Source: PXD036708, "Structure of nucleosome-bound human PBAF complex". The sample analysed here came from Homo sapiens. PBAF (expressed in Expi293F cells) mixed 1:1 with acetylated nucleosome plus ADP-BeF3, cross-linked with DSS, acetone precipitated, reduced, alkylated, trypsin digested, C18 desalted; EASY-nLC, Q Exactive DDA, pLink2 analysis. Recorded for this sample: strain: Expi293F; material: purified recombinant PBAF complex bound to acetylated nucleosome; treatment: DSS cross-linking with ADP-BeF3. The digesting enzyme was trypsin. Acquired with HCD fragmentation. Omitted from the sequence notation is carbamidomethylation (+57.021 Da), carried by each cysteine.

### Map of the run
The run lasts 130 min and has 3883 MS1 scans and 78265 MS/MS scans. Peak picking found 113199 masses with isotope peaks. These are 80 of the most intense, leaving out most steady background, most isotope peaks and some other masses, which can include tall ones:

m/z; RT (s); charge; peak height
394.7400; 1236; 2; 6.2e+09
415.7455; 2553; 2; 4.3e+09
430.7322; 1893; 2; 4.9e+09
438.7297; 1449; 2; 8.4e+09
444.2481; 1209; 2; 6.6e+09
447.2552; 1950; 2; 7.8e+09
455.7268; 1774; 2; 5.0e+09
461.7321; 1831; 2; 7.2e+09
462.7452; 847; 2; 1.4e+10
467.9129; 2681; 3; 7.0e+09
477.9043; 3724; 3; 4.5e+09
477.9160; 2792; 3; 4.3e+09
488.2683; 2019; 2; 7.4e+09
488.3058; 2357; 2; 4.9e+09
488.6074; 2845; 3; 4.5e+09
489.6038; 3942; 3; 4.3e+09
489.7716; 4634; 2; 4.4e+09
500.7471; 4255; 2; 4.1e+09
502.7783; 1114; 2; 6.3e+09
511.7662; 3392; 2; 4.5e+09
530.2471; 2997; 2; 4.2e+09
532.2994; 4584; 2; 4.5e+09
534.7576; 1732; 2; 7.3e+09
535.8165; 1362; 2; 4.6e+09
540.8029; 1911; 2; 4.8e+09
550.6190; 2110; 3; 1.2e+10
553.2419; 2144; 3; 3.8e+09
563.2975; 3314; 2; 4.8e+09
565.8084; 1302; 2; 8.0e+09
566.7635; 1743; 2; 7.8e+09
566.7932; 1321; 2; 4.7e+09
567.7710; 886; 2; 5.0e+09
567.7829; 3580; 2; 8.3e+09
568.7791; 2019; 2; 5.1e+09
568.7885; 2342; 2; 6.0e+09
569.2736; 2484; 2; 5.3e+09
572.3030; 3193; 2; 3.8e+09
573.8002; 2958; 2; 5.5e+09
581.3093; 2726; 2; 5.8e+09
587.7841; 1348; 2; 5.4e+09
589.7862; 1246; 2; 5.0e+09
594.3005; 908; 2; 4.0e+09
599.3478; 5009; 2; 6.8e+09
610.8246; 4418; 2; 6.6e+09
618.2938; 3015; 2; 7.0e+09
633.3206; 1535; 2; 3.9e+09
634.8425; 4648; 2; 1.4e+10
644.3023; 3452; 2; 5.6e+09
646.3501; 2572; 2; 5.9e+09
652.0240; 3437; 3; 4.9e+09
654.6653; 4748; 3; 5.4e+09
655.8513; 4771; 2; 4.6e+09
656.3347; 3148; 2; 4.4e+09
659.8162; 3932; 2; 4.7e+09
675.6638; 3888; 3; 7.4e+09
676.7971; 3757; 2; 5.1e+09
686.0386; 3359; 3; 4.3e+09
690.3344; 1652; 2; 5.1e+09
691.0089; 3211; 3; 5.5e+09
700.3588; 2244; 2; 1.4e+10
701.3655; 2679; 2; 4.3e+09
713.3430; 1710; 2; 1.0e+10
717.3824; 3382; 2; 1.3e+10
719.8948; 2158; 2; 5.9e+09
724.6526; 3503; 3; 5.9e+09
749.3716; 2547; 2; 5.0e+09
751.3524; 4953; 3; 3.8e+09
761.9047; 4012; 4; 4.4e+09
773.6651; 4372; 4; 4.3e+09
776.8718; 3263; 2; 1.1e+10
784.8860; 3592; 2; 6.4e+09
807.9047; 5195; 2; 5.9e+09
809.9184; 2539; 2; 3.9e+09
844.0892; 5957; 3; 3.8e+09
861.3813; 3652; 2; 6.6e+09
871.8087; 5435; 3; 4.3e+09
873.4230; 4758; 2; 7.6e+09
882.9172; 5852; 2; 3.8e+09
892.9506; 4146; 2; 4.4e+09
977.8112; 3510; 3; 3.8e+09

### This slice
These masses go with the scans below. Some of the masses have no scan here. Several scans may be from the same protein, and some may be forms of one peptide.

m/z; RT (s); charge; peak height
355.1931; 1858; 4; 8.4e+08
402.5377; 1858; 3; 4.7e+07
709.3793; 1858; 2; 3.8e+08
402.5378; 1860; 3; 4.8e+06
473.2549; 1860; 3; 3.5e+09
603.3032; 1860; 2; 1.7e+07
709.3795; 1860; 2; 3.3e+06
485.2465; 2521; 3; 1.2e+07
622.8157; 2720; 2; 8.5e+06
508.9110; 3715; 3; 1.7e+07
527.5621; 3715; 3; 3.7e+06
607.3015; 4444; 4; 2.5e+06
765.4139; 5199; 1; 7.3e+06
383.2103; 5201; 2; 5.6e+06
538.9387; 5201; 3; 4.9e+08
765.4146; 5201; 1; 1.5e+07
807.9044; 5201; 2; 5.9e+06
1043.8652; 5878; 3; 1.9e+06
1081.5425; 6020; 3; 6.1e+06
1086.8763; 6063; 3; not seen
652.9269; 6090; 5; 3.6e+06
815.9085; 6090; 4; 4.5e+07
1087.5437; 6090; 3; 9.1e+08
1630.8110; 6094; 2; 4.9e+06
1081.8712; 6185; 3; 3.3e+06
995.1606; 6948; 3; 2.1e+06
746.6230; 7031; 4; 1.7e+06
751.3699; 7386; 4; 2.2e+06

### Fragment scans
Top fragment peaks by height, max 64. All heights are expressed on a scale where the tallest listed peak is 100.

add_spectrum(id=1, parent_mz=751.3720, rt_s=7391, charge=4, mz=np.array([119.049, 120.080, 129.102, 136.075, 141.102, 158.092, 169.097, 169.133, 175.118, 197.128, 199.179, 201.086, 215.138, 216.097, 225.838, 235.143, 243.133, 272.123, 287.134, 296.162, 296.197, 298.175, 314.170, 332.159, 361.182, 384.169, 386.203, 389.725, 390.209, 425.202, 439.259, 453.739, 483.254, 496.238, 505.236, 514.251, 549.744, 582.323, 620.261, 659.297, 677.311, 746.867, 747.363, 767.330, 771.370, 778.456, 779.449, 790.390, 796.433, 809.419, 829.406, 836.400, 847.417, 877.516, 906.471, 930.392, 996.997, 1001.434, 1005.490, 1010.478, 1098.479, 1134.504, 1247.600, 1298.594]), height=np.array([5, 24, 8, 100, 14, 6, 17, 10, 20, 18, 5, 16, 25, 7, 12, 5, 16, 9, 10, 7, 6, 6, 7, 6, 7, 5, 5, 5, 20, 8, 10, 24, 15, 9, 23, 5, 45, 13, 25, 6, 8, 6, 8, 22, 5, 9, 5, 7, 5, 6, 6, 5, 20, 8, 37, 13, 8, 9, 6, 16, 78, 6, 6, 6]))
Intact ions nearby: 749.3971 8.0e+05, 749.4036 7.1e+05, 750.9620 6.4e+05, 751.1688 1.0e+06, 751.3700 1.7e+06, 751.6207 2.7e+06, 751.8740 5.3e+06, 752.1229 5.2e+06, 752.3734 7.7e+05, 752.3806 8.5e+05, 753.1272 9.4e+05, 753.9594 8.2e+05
Fragment ions: 120.080 -> immonium F, 136.075 -> immonium Y, 141.102 -> internal PA-CO, 158.092 -> y1-NH3+, 169.097 -> internal PA, 169.133 -> internal PV-CO, 175.118 -> y1+, 197.128 -> internal PV, 201.086 -> internal AE, 215.138 -> a2+, 216.097 -> internal TN, 243.133 -> b2+, 272.123 -> internal AEA, 287.134 -> internal TNA, 296.162 -> b3-H2O+, 298.175 -> internal PVT, 314.170 -> b3+, 332.159 -> internal PAY, 384.169 -> y6++, 386.203 -> internal VTNA, 390.209 -> y3+, 425.202 -> b4-H2O+, 483.254 -> internal PVTNA, 496.238 -> b5-H2O+, 505.236 -> y4+, 514.251 -> b5+, 549.744 -> y9++, 582.323 -> internal PVTNAV, 620.261 -> y5+, 659.297 -> b6-H2O+, 677.311 -> b6+, 746.867 -> parent-H2O++++, 747.363 -> y13-NH3++, 767.330 -> y6+, 790.390 -> b7+, 829.406 -> b8-H2O+, 847.417 -> b8+, 930.392 -> y7+, 996.997 -> y18++, 1001.434 -> y8+, 1010.478 -> b9+, 1098.479 -> y9+, 1298.594 -> y11+
Candidates, best first:
1. EIAEAYLGYPVTNAVITVPAYFN[Deamidated]DSQR [firm]
Protein: Heat shock 70 kDa protein 1A (HSPA1A, P0DMV8)

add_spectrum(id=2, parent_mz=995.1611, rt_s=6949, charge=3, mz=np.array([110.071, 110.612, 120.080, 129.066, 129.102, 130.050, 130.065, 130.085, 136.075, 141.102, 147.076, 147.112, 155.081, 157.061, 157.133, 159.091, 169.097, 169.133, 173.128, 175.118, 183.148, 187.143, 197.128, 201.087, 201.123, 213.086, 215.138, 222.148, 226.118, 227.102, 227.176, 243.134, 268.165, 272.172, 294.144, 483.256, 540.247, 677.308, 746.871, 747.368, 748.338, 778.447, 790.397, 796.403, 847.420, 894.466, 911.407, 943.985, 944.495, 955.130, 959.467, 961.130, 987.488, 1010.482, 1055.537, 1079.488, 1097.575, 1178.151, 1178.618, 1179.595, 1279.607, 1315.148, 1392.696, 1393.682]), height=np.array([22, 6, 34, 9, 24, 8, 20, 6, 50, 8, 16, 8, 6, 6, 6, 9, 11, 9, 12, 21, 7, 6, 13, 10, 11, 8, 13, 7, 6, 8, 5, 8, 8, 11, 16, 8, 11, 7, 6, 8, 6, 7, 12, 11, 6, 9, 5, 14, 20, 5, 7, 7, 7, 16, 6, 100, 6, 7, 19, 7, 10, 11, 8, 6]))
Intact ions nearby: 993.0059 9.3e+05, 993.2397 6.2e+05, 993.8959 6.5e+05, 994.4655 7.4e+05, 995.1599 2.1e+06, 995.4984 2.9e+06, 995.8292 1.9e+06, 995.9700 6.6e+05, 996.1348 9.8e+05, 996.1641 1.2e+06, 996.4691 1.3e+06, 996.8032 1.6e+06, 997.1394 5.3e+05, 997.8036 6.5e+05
Fragment ions: 120.080 -> immonium F, 136.075 -> immonium Y, 175.118 -> y1+, 215.138 -> a2+, 243.134 -> b2+, 268.165 -> internal VPA, 483.256 -> internal PVTNA, 540.247 -> y9++, 677.308 -> b6+, 748.338 -> y6+, 790.397 -> b7+, 847.420 -> b8+, 911.407 -> y7+, 1010.482 -> b9+, 1079.488 -> y9+, 1279.607 -> y11+, 1392.696 -> y12+
Candidates, best first:
1. EIAEAYLGYPVTNAVITVPAYFND[Dehydrated]SQR [speculative]
2. EIAEAYLGYPVTNAVITVPAYFNDS[Dehydrated]QR [speculative]
Localization is not certain.
Protein: Heat shock 70 kDa protein 1A (HSPA1A, P0DMV8), if the peptide is right

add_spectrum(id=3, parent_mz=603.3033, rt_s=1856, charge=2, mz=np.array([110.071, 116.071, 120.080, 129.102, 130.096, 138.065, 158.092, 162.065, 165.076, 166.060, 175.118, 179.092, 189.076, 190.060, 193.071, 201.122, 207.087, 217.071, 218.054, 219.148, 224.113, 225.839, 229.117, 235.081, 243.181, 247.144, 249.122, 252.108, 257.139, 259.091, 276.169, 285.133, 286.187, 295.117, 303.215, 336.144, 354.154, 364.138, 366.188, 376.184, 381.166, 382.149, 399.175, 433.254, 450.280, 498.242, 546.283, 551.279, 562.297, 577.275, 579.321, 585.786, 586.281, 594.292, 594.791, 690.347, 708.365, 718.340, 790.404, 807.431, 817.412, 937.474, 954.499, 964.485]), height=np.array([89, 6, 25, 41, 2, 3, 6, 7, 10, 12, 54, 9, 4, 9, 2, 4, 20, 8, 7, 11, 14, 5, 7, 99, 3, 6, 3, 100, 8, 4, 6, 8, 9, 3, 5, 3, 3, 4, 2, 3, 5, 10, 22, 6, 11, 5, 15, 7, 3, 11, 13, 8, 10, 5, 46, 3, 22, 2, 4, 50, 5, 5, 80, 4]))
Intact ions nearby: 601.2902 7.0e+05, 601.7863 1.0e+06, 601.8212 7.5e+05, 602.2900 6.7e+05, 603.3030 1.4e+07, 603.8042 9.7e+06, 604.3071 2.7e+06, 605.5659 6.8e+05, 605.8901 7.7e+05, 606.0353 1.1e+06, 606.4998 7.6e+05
Fragment ions: 110.071 -> immonium H, 120.080 -> immonium F, 158.092 -> y1-NH3+, 175.118 -> y1+, 201.122 -> internal VE-CO, 219.148 -> internal FV-CO, 224.113 -> a2+, 229.117 -> internal VE, 235.081 -> b2-NH3+, 247.144 -> internal FV, 252.108 -> b2+, 257.139 -> internal HF-CO, 259.091 -> internal EE, 276.169 -> internal FK, 285.133 -> internal HF, 286.187 -> y2-NH3+, 303.215 -> y2+, 376.184 -> internal FVE, 381.166 -> b3-H2O+, 382.149 -> b3-NH3+, 399.175 -> b3+, 433.254 -> y3-NH3+, 450.280 -> y3+, 498.242 -> b4+, 546.283 -> y8++, 562.297 -> y4-NH3+, 579.321 -> y4+, 594.791 -> parent-NH3++, 690.347 -> y5-H2O+, 708.365 -> y5+, 790.404 -> y6-NH3+, 807.431 -> y6+, 937.474 -> y7-NH3+, 954.499 -> y7+
Candidates, best first:
1. NHFVEEFKR [firm]
Protein: Heat shock 70 kDa protein 1A (HSPA1A, P0DMV8)

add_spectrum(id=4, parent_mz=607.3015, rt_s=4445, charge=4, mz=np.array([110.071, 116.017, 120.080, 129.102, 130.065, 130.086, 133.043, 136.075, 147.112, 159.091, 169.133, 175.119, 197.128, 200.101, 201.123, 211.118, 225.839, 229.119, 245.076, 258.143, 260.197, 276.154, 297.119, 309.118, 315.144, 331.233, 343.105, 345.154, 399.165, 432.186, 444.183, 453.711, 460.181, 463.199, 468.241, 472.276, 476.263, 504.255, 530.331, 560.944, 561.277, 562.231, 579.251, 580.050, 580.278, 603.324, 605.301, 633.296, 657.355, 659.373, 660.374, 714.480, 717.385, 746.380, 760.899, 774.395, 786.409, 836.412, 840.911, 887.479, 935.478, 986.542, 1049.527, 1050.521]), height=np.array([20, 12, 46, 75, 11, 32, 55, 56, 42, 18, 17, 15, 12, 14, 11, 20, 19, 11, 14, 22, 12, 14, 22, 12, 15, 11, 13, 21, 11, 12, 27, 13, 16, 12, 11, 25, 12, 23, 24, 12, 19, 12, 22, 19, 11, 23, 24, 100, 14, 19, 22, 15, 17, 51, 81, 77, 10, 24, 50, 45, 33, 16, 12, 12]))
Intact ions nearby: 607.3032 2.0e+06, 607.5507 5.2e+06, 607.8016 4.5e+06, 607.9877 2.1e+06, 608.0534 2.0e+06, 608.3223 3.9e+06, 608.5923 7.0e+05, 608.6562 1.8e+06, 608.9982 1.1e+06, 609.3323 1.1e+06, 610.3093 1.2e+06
Fragment ions: 120.080 -> immonium F, 129.102 -> y1-H2O+, 130.086 -> y1-NH3+, 133.043 -> immonium C(cam), 147.112 -> y1+, 211.118 -> b2-NH3+, 258.143 -> y2-H2O+, 276.154 -> y2+, 453.711 -> b7++, 472.276 -> y4+, 476.263 -> a4+, 504.255 -> b4+, 560.944 -> y14+++, 561.277 -> y14+++ 13C, 603.324 -> y10++, 605.301 -> a5+, 633.296 -> b5+, 717.385 -> y12++, 746.380 -> b6+, 760.899 -> y13++, 840.911 -> y14++
Candidates, best first:
1. ARFEELCSDLFRSTLEPVEK [good]
Protein: Heat shock 70 kDa protein 1A (HSPA1A, P0DMV8) (or a close relative)
Probably mixed in: VKWQYMVLDEAQALK, 3+, precursor 607.99. Ions: 260.197 -> y2+, 331.233 -> y3+, 530.331 -> y5+, 659.373 -> y6+, 774.395 -> y7+, 836.412 -> b6+, 887.479 -> y8+, 935.478 -> b7+, 986.542 -> y9+

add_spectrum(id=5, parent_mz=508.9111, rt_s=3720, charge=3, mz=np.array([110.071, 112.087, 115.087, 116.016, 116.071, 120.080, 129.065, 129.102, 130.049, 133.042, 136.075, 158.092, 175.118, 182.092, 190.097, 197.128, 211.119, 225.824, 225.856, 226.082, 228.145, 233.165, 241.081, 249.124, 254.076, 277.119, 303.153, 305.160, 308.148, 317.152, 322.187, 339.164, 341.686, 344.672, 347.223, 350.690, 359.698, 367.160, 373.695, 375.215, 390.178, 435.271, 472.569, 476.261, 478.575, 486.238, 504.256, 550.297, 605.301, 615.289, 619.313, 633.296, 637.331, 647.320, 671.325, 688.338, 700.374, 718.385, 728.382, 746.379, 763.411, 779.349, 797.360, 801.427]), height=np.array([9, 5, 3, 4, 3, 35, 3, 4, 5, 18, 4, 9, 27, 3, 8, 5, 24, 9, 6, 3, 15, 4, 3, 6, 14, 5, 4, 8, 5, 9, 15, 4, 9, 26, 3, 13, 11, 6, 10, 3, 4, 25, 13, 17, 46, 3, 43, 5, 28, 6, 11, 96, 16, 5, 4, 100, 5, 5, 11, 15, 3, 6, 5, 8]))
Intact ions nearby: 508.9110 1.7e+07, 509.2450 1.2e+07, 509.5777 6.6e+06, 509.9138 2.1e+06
Against scan 4, the neutral mass is about 901.47 Da lighter. Recurring here: that scan's b4+, b5+ and b6+. Moved by the same mass, divided by the ion's charge: scan 4's y14++ to 390.178 (y6++ here).
Fragment ions: 112.087 -> immonium R-NH3, 120.080 -> immonium F, 133.042 -> immonium C(cam), 158.092 -> y1-NH3+, 175.118 -> y1+, 211.119 -> b2-NH3+, 228.145 -> b2+, 249.124 -> internal FE-CO, 277.119 -> internal FE, 305.160 -> y2-NH3+, 308.148 -> b5-H2O++, 317.152 -> b5++, 322.187 -> y2+, 347.223 -> a3+, 373.695 -> b6++, 375.215 -> b3+, 390.178 -> y6++, 435.271 -> y3+, 476.261 -> a4+, 504.256 -> b4+, 550.297 -> y4+, 605.301 -> a5+, 615.289 -> b5-H2O+, 619.313 -> y5+, 633.296 -> b5+, 718.385 -> a6+, 746.379 -> b6+, 779.349 -> y6+
Candidates, best first:
1. ARFEELCS[Dehydrated]DLFR [good]
2. ARFEELCSD[Dehydrated]LFR [speculative]
Localization is not certain.
Protein: Heat shock 70 kDa protein 1A (HSPA1A, P0DMV8) (or a close relative)

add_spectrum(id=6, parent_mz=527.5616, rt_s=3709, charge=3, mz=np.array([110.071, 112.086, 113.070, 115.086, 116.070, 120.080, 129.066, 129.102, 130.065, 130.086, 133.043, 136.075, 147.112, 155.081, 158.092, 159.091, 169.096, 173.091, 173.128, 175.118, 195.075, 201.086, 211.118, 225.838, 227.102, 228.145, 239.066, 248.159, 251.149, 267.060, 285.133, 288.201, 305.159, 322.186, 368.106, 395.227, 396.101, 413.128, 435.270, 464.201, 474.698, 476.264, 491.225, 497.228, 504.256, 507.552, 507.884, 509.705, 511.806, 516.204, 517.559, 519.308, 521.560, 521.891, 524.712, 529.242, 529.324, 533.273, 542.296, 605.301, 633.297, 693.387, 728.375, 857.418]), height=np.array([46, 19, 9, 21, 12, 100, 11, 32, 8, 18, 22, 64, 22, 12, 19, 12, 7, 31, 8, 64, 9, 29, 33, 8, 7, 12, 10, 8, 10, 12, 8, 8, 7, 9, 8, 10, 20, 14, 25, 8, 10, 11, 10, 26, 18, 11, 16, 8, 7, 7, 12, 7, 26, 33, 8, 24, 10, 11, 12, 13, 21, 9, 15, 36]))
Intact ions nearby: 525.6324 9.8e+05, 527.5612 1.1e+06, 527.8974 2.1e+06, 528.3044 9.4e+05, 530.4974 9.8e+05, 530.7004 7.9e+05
Against scan 5, this peptide measures about 55.95 Da heavier. The peaks in common include scan 5's b2+, b4+, b5+, y1+, y2+ and y3+.
Fragment ions: 112.086 -> immonium R-NH3, 120.080 -> immonium F, 133.043 -> immonium C(cam), 158.092 -> y1-NH3+, 175.118 -> y1+, 211.118 -> b2-NH3+, 228.145 -> b2+, 305.159 -> y2-NH3+, 322.186 -> y2+, 435.270 -> y3+, 474.698 -> y7++, 476.264 -> a4+, 497.228 -> b8++, 504.256 -> b4+, 521.560 -> parent-H2O+++, 521.891 -> parent-NH3+++, 605.301 -> a5+, 633.297 -> b5+, 728.375 -> b6-H2O+
Candidates, best first:
1. ARFEELCSDLFR and a calcium ion in place of two protons (+37.947 Da), position not fixed by the fragments [good]
Protein: Heat shock 70 kDa protein 1A (HSPA1A, P0DMV8) (or a close relative)

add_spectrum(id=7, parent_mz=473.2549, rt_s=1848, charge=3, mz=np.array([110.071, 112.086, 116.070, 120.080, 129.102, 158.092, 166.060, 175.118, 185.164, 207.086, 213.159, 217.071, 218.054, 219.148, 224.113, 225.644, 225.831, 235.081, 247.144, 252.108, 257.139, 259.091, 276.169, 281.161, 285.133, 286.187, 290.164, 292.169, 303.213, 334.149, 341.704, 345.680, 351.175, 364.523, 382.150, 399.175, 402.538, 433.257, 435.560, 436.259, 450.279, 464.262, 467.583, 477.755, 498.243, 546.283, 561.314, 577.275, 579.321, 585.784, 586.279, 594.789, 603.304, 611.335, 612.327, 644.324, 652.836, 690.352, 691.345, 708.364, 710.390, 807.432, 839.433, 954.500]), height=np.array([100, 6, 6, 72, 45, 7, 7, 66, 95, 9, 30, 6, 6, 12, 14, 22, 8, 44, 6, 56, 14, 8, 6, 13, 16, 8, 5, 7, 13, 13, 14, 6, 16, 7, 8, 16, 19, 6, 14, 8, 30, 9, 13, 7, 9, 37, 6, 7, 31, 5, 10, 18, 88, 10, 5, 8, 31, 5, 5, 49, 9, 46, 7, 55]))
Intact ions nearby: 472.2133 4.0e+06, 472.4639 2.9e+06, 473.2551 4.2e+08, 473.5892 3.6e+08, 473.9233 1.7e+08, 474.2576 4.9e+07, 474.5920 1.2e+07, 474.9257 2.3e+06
Relative to scan 3, the neutral mass is about 212.15 Da heavier. The two peak together, so the shorter may have broken off the longer in the ion source. Recurring here: scan 3's y1+, y2+, y3+, y4+, y5+, y6+, y7+ and y8++. Shifted by that mass: scan 3's b2+ to 464.262 (b4+ here), b4+ to 710.390 (b6+ here).
Fragment ions: 110.071 -> immonium H, 112.086 -> immonium R-NH3, 120.080 -> immonium F, 158.092 -> y1-NH3+, 175.118 -> y1+, 185.164 -> a2+, 213.159 -> b2+, 219.148 -> internal FV-CO, 224.113 -> internal NH-CO, 225.644 -> y3++, 247.144 -> internal FV, 252.108 -> internal NH, 257.139 -> internal HF-CO, 259.091 -> internal EE, 276.169 -> internal FK, 281.161 -> y4-H2O++, 285.133 -> internal HF, 286.187 -> y2-NH3+, 290.164 -> y4++, 303.213 -> y2+, 345.680 -> y5-H2O++, 351.175 -> internal VNH, 364.523 -> y8+++, 399.175 -> internal NHF, 402.538 -> y9+++, 433.257 -> y3-NH3+, 435.560 -> y10+++, 450.279 -> y3+, 464.262 -> b4+, 467.583 -> parent-NH3+++, 477.755 -> y7++, 498.243 -> internal VNHF, 546.283 -> y8++, 561.314 -> y4-H2O+, 579.321 -> y4+, 594.789 -> y9-NH3++, 603.304 -> y9++, 644.324 -> y10-NH3++, 652.836 -> y10++, 690.352 -> y5-H2O+, 691.345 -> y5-NH3+, 708.364 -> y5+, 710.390 -> b6+, 807.432 -> y6+, 839.433 -> b7+, 954.500 -> y7+
Candidates, best first:
1. LVNHFVEEFKR [firm]
Protein: Heat shock 70 kDa protein 1A (HSPA1A, P0DMV8)

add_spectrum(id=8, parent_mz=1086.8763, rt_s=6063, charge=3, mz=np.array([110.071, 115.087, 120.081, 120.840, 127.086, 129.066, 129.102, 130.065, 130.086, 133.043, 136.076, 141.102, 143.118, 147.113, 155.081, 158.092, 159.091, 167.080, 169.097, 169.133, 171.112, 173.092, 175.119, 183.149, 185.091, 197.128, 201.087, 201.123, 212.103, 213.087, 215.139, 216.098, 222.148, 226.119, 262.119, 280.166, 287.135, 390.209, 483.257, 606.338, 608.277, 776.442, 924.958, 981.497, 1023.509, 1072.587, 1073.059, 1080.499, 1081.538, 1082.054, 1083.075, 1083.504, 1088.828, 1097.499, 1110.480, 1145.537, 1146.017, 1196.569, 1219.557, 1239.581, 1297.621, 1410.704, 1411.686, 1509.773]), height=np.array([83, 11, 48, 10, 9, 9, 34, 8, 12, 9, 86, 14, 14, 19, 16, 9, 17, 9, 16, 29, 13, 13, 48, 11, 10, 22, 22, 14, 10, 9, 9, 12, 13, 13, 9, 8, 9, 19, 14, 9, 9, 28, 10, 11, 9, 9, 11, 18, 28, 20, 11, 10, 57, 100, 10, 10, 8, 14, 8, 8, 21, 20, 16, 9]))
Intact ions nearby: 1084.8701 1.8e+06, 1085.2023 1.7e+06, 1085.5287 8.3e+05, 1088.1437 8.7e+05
Fragment ions: 120.081 -> immonium F, 136.076 -> immonium Y, 158.092 -> y1-NH3+, 175.119 -> y1+, 280.166 -> internal PVT[Dehydrated], 390.209 -> y3+, 924.958 -> b17++, 981.497 -> b18++, 1023.509 -> b19-NH3++, 1073.059 -> b20-NH3++, 1097.499 -> y9+, 1196.569 -> y10+, 1297.621 -> y11+, 1410.704 -> y12+, 1509.773 -> y13+
Candidates, best first:
1. M[Oxidation]KEIAEAYLGYPVT[Dehydrated]NAVITVPAYFNDSQR [speculative]
2. M[Oxidation]KE[Dehydrated]IAEAYLGYPVTNAVITVPAYFNDSQR [speculative]
3. M[Oxidation]KEIAE[Dehydrated]AYLGYPVTNAVITVPAYFNDSQR [speculative]
Localization is not certain.
Protein: Heat shock 70 kDa protein 1A (HSPA1A, P0DMV8), if the peptide is right

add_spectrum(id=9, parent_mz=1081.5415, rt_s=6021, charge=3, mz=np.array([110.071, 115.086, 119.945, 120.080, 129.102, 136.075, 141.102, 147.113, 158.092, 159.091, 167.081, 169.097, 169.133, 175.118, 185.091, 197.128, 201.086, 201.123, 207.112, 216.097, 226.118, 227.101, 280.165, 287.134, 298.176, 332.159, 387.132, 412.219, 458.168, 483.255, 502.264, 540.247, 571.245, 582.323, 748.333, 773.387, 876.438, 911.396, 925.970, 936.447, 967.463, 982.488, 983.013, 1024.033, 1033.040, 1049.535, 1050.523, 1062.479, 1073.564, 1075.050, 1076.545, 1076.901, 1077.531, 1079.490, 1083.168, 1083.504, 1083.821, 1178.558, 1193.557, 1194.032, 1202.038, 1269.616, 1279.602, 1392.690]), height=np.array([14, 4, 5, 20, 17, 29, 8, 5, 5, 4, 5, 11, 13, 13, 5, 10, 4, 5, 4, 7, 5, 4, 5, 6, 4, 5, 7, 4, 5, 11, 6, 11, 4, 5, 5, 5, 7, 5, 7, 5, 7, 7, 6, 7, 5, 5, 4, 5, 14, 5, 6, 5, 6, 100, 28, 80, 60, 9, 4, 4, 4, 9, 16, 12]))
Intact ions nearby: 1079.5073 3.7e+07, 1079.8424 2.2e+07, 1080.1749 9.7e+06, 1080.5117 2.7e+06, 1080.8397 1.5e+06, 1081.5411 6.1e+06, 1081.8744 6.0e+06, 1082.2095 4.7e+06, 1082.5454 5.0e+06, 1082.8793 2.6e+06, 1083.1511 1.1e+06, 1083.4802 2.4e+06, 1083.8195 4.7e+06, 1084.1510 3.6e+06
Fragment ions: 120.080 -> immonium F, 136.075 -> immonium Y, 141.102 -> internal PA-CO, 158.092 -> y1-NH3+, 169.097 -> internal PA, 169.133 -> internal PV-CO, 175.118 -> y1+, 197.128 -> internal PV, 201.086 -> internal AE, 201.123 -> internal VT, 216.097 -> internal TN, 280.165 -> internal PVT-H2O, 287.134 -> internal TNA, 298.176 -> internal PVT, 332.159 -> internal PAY, 412.219 -> internal PVTN, 483.255 -> internal PVTNA, 502.264 -> b4+, 540.247 -> y9++, 582.323 -> internal PVTNAV, 748.333 -> y6+, 773.387 -> b7+, 876.438 -> b16++, 911.396 -> y7+, 925.970 -> b17++, 936.447 -> b8+, 1024.033 -> b19-H2O++, 1033.040 -> b19++, 1049.535 -> b9+, 1073.564 -> b20-H2O++, 1079.490 -> y9+, 1178.558 -> y10+, 1269.616 -> b11+, 1279.602 -> y11+, 1392.690 -> y12+
Candidates, best first:
1. MKEIAEAYLGYPVTNAVITVPAYFND[Dehydrated]SQR [speculative]
2. MKEIAEAYLGYPVTNAVITVPAYFNDS[Dehydrated]QR [speculative]
Localization is not certain.
Protein: Heat shock 70 kDa protein 1A (HSPA1A, P0DMV8), if the peptide is right

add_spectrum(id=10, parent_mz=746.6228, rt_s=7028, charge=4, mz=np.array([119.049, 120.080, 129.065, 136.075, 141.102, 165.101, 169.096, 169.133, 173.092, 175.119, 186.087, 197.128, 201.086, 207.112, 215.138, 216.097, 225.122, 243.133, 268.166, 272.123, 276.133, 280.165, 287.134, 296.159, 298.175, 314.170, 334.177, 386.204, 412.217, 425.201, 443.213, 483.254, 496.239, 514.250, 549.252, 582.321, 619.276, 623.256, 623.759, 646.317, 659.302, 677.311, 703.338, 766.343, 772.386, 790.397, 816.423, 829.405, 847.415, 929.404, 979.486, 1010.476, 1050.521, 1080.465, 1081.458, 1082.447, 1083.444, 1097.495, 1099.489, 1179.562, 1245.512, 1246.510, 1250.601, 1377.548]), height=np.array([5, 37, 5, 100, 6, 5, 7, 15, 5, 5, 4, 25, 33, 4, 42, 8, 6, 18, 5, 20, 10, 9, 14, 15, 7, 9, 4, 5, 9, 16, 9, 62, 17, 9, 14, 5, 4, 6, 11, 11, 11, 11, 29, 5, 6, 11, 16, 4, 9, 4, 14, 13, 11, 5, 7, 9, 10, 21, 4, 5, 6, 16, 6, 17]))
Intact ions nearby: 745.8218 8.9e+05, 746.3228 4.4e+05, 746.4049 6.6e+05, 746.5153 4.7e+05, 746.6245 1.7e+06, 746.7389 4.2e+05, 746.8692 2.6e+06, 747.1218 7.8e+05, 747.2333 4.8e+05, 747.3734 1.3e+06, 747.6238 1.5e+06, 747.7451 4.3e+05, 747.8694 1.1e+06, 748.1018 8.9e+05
Fragment ions: none
Candidates, best first: no confident match

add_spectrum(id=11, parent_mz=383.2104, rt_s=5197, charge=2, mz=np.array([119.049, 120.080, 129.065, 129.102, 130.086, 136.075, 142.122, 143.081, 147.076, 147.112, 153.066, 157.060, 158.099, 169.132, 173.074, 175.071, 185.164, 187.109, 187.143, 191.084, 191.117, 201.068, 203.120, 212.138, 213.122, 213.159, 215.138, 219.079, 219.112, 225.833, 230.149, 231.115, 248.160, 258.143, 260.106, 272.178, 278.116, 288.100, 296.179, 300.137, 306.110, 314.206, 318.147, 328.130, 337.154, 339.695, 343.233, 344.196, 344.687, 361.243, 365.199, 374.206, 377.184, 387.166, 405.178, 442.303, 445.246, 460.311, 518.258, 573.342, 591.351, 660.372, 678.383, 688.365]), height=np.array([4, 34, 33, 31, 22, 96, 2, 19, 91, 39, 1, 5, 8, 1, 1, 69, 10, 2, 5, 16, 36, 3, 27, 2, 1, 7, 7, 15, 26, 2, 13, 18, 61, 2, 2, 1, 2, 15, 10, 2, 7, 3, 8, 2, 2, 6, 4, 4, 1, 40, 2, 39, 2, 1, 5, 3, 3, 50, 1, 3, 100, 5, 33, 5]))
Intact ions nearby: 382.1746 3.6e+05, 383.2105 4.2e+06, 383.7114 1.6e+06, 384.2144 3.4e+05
Fragment ions: 129.102 -> y1-H2O+, 130.086 -> y1-NH3+, 147.076 -> a2+, 147.112 -> y1+, 157.060 -> b2-H2O+, 175.071 -> b2+, 185.164 -> internal VL-CO, 187.143 -> internal LT-CO, 191.084 -> internal SM-CO, 201.068 -> internal SM-H2O, 203.120 -> internal MV-CO, 213.159 -> internal VL, 215.138 -> internal LT, 219.079 -> internal SM, 230.149 -> y2-H2O+, 231.115 -> internal MV, 248.160 -> y2+, 278.116 -> a3+, 288.100 -> b3-H2O+, 296.179 -> y5++, 300.137 -> internal SMV-H2O, 306.110 -> b3+, 314.206 -> internal VLT, 318.147 -> internal SMV, 339.695 -> y6++, 343.233 -> y3-H2O+, 344.196 -> internal MVL, 361.243 -> y3+, 374.206 -> parent-H2O++, 377.184 -> a4+, 387.166 -> b4-H2O+, 405.178 -> b4+, 442.303 -> y4-H2O+, 445.246 -> internal MVLT, 460.311 -> y4+, 518.258 -> b5+, 573.342 -> y5-H2O+, 591.351 -> y5+, 660.372 -> y6-H2O+, 678.383 -> y6+
Candidates, best first:
1. SSMVLTK [firm]
Protein: Heat shock 70 kDa protein 1A (HSPA1A, P0DMV8) (or a close relative)

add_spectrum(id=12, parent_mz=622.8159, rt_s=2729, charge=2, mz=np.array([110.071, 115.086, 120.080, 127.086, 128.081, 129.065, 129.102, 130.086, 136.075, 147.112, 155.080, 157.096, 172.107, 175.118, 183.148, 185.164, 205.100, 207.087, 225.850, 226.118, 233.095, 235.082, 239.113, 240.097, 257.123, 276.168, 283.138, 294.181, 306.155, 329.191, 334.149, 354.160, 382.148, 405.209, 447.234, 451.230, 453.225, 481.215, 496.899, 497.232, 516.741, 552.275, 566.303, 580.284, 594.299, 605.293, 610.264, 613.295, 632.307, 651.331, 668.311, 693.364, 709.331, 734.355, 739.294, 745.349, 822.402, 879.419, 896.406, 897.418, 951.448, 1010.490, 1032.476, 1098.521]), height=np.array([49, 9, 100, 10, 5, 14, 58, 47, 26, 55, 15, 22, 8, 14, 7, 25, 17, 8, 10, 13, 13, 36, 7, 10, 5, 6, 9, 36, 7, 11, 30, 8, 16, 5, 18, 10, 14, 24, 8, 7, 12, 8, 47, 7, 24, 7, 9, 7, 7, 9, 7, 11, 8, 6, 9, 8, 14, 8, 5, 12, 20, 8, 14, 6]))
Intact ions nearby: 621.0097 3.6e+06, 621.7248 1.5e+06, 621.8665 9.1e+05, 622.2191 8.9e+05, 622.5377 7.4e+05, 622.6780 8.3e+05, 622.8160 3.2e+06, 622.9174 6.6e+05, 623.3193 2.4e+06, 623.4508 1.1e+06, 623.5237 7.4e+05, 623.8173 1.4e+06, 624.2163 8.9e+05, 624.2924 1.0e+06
Fragment ions: 110.071 -> immonium H, 120.080 -> immonium F, 129.102 -> y1-H2O+, 130.086 -> y1-NH3+, 147.112 -> y1+, 185.164 -> a2+, 207.087 -> internal N[Ammonia-loss]H-CO, 235.082 -> internal N[Ammonia-loss]H, 276.168 -> y2-H2O+, 294.181 -> y2+, 334.149 -> internal VN[Ammonia-loss]H, 382.148 -> internal N[Ammonia-loss]HF, 405.209 -> y3-H2O+, 447.234 -> b4+, 481.215 -> internal VN[Ammonia-loss]HF, 516.741 -> y8++, 566.303 -> a5+, 594.299 -> b5+, 651.331 -> y5+, 693.364 -> b6+, 822.402 -> b7+, 951.448 -> b8+, 1032.476 -> y8+, 1098.521 -> b9+
Candidates, best first:
1. LVN[Ammonia-loss]HFVEEFK [fair]
Protein: Heat shock 70 kDa protein 1A (HSPA1A, P0DMV8), if the peptide is right

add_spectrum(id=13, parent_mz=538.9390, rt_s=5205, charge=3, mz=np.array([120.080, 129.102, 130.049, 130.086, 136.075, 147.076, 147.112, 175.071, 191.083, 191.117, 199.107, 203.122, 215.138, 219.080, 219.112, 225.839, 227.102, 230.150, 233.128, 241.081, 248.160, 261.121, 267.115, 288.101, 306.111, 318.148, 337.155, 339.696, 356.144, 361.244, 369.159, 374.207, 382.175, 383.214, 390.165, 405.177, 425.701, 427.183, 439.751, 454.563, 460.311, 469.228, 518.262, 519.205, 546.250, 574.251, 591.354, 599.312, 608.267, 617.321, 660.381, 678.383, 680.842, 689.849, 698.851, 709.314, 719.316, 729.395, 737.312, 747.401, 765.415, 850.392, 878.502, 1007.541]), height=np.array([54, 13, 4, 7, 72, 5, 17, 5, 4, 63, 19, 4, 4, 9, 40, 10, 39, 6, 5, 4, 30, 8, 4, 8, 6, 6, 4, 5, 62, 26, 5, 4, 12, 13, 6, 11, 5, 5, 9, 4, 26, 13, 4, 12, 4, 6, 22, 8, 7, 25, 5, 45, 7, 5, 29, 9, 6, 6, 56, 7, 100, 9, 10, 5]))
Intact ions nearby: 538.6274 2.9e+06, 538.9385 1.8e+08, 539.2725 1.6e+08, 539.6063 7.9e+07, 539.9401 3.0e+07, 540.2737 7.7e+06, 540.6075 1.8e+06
Compared with scan 11, this peptide measures about 849.39 Da heavier. The two peak together, so the shorter may have broken off the longer in the ion source. Recurring here: scan 11's y1+, y2+, y3+, y4+, y5+, y6+ and y6++.
Fragment ions: 120.080 -> immonium F, 129.102 -> y1-H2O+, 130.086 -> y1-NH3+, 136.075 -> immonium Y, 147.076 -> internal SS-CO, 147.112 -> y1+, 175.071 -> internal SS, 191.083 -> internal SM-CO, 191.117 -> a2+, 199.107 -> internal PE-CO, 215.138 -> internal LT, 219.080 -> internal SM, 219.112 -> b2+, 227.102 -> internal PE, 230.150 -> y2-H2O+, 233.128 -> internal YP-CO, 248.160 -> y2+, 261.121 -> internal YP, 288.101 -> internal SSM-H2O, 306.111 -> internal SSM, 318.148 -> internal SMV, 339.696 -> y6++, 356.144 -> internal PEE, 361.244 -> y3+, 374.207 -> y7-H2O++, 382.175 -> b3+, 383.214 -> y7++, 390.165 -> internal YPE, 405.177 -> internal SSMV, 439.751 -> y8++, 460.311 -> y4+, 469.228 -> internal PEEI, 519.205 -> internal YPEE, 591.354 -> y5+, 608.267 -> b5+, 617.321 -> y11++, 678.383 -> y6+, 689.849 -> y12-H2O++, 698.851 -> y12++, 709.314 -> a6+, 737.312 -> b6+, 747.401 -> y7-H2O+, 765.415 -> y7+, 850.392 -> b7+, 878.502 -> y8+, 1007.541 -> y9+
Candidates, best first:
1. AFYPEEISSMVLTK [firm]
Protein: Heat shock 70 kDa protein 1A (HSPA1A, P0DMV8) (or a close relative)

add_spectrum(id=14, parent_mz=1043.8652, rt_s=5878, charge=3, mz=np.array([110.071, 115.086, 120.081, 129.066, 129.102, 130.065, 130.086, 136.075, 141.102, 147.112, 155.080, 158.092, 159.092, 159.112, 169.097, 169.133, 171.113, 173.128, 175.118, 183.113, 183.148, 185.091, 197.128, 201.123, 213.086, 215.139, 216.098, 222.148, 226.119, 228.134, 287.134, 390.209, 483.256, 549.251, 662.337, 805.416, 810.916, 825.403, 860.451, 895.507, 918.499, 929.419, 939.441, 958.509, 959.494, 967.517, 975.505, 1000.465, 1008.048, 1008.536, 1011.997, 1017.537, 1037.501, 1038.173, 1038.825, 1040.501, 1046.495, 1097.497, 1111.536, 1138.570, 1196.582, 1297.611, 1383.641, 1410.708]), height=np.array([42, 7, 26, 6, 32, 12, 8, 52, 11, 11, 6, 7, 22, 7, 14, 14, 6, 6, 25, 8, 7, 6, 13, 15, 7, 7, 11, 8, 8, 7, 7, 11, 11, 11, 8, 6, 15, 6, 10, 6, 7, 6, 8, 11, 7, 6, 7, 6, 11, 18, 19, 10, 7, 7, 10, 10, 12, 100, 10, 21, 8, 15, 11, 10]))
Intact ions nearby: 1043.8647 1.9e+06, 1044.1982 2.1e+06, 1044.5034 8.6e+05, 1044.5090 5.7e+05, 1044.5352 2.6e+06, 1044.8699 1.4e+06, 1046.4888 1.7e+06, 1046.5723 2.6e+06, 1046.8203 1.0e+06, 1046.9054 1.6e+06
Fragment ions: 120.081 -> immonium F, 136.075 -> immonium Y, 141.102 -> internal PA-CO, 158.092 -> y1-NH3+, 169.097 -> internal PA, 169.133 -> internal PV-CO, 171.113 -> internal LG, 173.128 -> internal VT-CO, 175.118 -> y1+, 183.113 -> internal VT-H2O, 197.128 -> internal PV, 201.123 -> internal VT, 215.139 -> internal IT, 216.098 -> internal TN, 287.134 -> internal TNA, 390.209 -> y3+, 483.256 -> internal PVTNA, 549.251 -> y9++, 805.416 -> b7+, 810.916 -> b15++, 860.451 -> b16++, 918.499 -> b8+, 929.419 -> y7+, 958.509 -> b18-H2O++, 967.517 -> b18++, 975.505 -> b9+, 1000.465 -> y8+, 1008.048 -> b19-H2O++, 1008.536 -> b19-NH3++, 1038.173 -> parent-NH3+++, 1097.497 -> y9+, 1138.570 -> b10+, 1196.582 -> y10+, 1297.611 -> y11+, 1410.708 -> y12+
Candidates, best first:
1. KEIAEAYLGYPVTNAVITVPAYFNDSQR [good]
Protein: Heat shock 70 kDa protein 1A (HSPA1A, P0DMV8)

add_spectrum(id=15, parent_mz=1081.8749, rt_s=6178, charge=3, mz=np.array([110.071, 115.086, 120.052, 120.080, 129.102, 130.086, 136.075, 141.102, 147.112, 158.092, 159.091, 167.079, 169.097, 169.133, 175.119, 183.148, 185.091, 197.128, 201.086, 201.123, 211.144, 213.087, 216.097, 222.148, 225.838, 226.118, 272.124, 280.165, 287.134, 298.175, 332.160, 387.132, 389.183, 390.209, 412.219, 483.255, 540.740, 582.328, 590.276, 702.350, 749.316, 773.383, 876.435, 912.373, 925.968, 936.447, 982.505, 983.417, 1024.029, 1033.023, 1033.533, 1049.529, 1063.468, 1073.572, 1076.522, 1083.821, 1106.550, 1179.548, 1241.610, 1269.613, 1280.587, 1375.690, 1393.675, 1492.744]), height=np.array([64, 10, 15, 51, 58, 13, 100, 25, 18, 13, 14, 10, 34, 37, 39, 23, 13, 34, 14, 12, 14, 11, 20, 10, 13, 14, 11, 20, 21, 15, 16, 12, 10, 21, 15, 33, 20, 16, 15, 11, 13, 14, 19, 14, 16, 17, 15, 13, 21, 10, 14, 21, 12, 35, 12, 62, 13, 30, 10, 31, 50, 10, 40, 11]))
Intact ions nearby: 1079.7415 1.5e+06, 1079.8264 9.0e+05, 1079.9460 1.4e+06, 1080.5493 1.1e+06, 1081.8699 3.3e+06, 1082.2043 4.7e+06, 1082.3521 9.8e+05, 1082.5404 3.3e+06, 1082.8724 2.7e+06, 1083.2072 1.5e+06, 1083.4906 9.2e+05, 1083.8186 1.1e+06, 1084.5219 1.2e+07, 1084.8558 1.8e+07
Fragment ions: 120.080 -> immonium F, 136.075 -> immonium Y, 141.102 -> internal PA-CO, 158.092 -> y1-NH3+, 169.097 -> internal PA, 169.133 -> internal PV-CO, 175.119 -> y1+, 197.128 -> internal PV, 201.086 -> internal AE, 201.123 -> internal VT, 216.097 -> internal TN, 272.124 -> internal AEA, 280.165 -> internal PVT-H2O, 287.134 -> internal TNA, 298.175 -> internal PVT, 332.160 -> internal PAY, 389.183 -> b3+, 390.209 -> y3+, 412.219 -> internal PVTN, 483.255 -> internal PVTNA, 540.740 -> y9++, 590.276 -> y10++, 702.350 -> b6+, 749.316 -> y6+, 773.383 -> b7+, 876.435 -> b16++, 912.373 -> y7+, 925.968 -> b17++, 936.447 -> b8+, 982.505 -> b18++, 983.417 -> y8+, 1024.029 -> b19-H2O++, 1033.023 -> b19++, 1033.533 -> b19++ 13C, 1049.529 -> b9+, 1073.572 -> b20-H2O++, 1106.550 -> b10+, 1179.548 -> y10+, 1269.613 -> b11+, 1280.587 -> y11+, 1393.675 -> y12+, 1492.744 -> y13+
Candidates, best first:
1. MKEIAEAYLGYPVTNAVITVPAYFN[Ammonia-loss]DSQR [speculative]
Protein: Heat shock 70 kDa protein 1A (HSPA1A, P0DMV8), if the peptide is right

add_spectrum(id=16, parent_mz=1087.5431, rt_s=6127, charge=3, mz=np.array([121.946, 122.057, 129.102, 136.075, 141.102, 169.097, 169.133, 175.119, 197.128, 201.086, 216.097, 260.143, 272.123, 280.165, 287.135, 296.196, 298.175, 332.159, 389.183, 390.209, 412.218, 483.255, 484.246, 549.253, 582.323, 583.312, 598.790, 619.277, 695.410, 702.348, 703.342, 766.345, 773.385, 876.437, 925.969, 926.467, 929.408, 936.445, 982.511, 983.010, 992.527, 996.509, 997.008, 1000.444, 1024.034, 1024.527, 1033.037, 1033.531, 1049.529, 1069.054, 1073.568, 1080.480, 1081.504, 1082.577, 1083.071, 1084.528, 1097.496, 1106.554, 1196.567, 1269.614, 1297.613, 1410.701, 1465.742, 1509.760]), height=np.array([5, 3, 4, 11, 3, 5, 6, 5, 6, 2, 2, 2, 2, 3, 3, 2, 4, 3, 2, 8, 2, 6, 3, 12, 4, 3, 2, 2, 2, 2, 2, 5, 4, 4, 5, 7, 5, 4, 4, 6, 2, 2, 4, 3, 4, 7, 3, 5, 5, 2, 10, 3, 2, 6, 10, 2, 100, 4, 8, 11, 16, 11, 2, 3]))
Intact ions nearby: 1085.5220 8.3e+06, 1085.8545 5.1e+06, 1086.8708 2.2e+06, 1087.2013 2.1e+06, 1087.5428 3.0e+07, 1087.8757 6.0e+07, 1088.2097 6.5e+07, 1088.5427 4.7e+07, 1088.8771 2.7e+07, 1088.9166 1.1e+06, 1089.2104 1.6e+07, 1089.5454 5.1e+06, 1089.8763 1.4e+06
Compared with scan 14, the neutral mass is about 131.03 Da heavier. Shared peaks include that scan's y3+, y7+, y8+, y9+, y9++, y10+, y11+ and y12+. Moved by the same mass, divided by the ion's charge: scan 14's b7+ to 936.445 (b8+ here), b8+ to 1049.529 (b9+ here), b9+ to 1106.554 (b10+ here), b10+ to 1269.614 (b11+ here), b15++ to 876.437 (b16++ here).
Fragment ions: 136.075 -> immonium Y, 141.102 -> internal PA-CO, 169.097 -> internal PA, 169.133 -> internal PV-CO, 175.119 -> y1+, 197.128 -> internal PV, 201.086 -> internal AE, 216.097 -> internal TN, 260.143 -> b2+, 272.123 -> internal AEA, 280.165 -> internal PVT-H2O, 287.135 -> internal TNA, 298.175 -> internal PVT, 332.159 -> internal PAY, 389.183 -> b3+, 390.209 -> y3+, 412.218 -> internal PVTN, 483.255 -> internal PVTNA, 549.253 -> y9++, 582.323 -> internal PVTNAV, 598.790 -> y10++, 619.277 -> y5+, 702.348 -> b6+, 766.345 -> y6+, 773.385 -> b7+, 876.437 -> b16++, 925.969 -> b17++, 926.467 -> b17++ 13C, 929.408 -> y7+, 936.445 -> b8+, 982.511 -> b18++, 983.010 -> b18++ 13C, 996.509 -> y18++, 997.008 -> y18++ 13C, 1000.444 -> y8+, 1024.034 -> b19-H2O++, 1024.527 -> b19-NH3++, 1033.037 -> b19++, 1033.531 -> b19++ 13C, 1049.529 -> b9+, 1073.568 -> b20-H2O++, 1080.480 -> y9-NH3+, 1082.577 -> b20++, 1083.071 -> b20++ 13C, 1097.496 -> y9+, 1106.554 -> b10+, 1196.567 -> y10+, 1269.614 -> b11+, 1297.613 -> y11+, 1410.701 -> y12+, 1465.742 -> b13+, 1509.760 -> y13+
Candidates, best first:
1. MKEIAEAYLGYPVTNAVITVPAYFNDSQR [firm]
Protein: Heat shock 70 kDa protein 1A (HSPA1A, P0DMV8)

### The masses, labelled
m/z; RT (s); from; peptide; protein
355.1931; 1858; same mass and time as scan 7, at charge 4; LVNHFVEEFKR; HSPA1A
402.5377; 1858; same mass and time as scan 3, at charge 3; NHFVEEFKR; HSPA1A
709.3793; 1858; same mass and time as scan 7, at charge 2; LVNHFVEEFKR; HSPA1A
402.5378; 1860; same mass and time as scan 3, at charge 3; NHFVEEFKR; HSPA1A
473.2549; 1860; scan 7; LVNHFVEEFKR; HSPA1A
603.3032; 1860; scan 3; NHFVEEFKR; HSPA1A
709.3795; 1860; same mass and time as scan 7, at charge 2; LVNHFVEEFKR; HSPA1A
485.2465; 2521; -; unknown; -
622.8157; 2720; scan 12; LVN[Ammonia-loss]HFVEEFK (uncertain); HSPA1A, if the peptide is right
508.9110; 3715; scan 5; ARFEELCS[Dehydrated]DLFR (site uncertain); HSPA1A (or a close relative)
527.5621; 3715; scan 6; ARFEELCSDLFR plus a calcium ion in place of two protons (+37.947 Da), site not determined; HSPA1A (or a close relative)
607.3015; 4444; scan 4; ARFEELCSDLFRSTLEPVEK; HSPA1A (or a close relative)
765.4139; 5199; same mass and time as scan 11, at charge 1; SSMVLTK; HSPA1A (or a close relative)
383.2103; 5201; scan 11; SSMVLTK; HSPA1A (or a close relative)
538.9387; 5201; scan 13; AFYPEEISSMVLTK; HSPA1A (or a close relative)
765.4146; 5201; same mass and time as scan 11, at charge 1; SSMVLTK; HSPA1A (or a close relative)
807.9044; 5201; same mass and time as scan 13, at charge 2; AFYPEEISSMVLTK; HSPA1A (or a close relative)
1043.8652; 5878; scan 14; KEIAEAYLGYPVTNAVITVPAYFNDSQR; HSPA1A
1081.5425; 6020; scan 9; MKEIAEAYLGYPVTNAVITVPAYFND[Dehydrated]SQR (only a guess); HSPA1A, if the peptide is right
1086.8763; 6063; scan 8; M[Oxidation]KEIAEAYLGYPVT[Dehydrated]NAVITVPAYFNDSQR (only a guess); HSPA1A, if the peptide is right
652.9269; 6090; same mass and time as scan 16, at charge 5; MKEIAEAYLGYPVTNAVITVPAYFNDSQR; HSPA1A
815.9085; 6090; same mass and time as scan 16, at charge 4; MKEIAEAYLGYPVTNAVITVPAYFNDSQR; HSPA1A
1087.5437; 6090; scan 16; MKEIAEAYLGYPVTNAVITVPAYFNDSQR; HSPA1A
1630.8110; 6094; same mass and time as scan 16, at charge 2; MKEIAEAYLGYPVTNAVITVPAYFNDSQR; HSPA1A
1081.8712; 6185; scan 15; MKEIAEAYLGYPVTNAVITVPAYFN[Ammonia-loss]DSQR (only a guess); HSPA1A, if the peptide is right
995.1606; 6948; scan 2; EIAEAYLGYPVTNAVITVPAYFND[Dehydrated]SQR (only a guess); HSPA1A, if the peptide is right
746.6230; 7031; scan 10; unknown; -
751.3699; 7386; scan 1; EIAEAYLGYPVTNAVITVPAYFN[Deamidated]DSQR; HSPA1A

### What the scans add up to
- Scans 1, 3, 4, 5, 6, 7, 11, 13, 14 and 16: 9 peptides of Heat shock 70 kDa protein 1A (HSPA1A, P0DMV8). These scans cover residues 113-155, 237-247 and 300-319 of its 641 residues. 4 of the peptides could also come from a close relative. Scans 2, 8, 9, 12 and 15 may belong here too.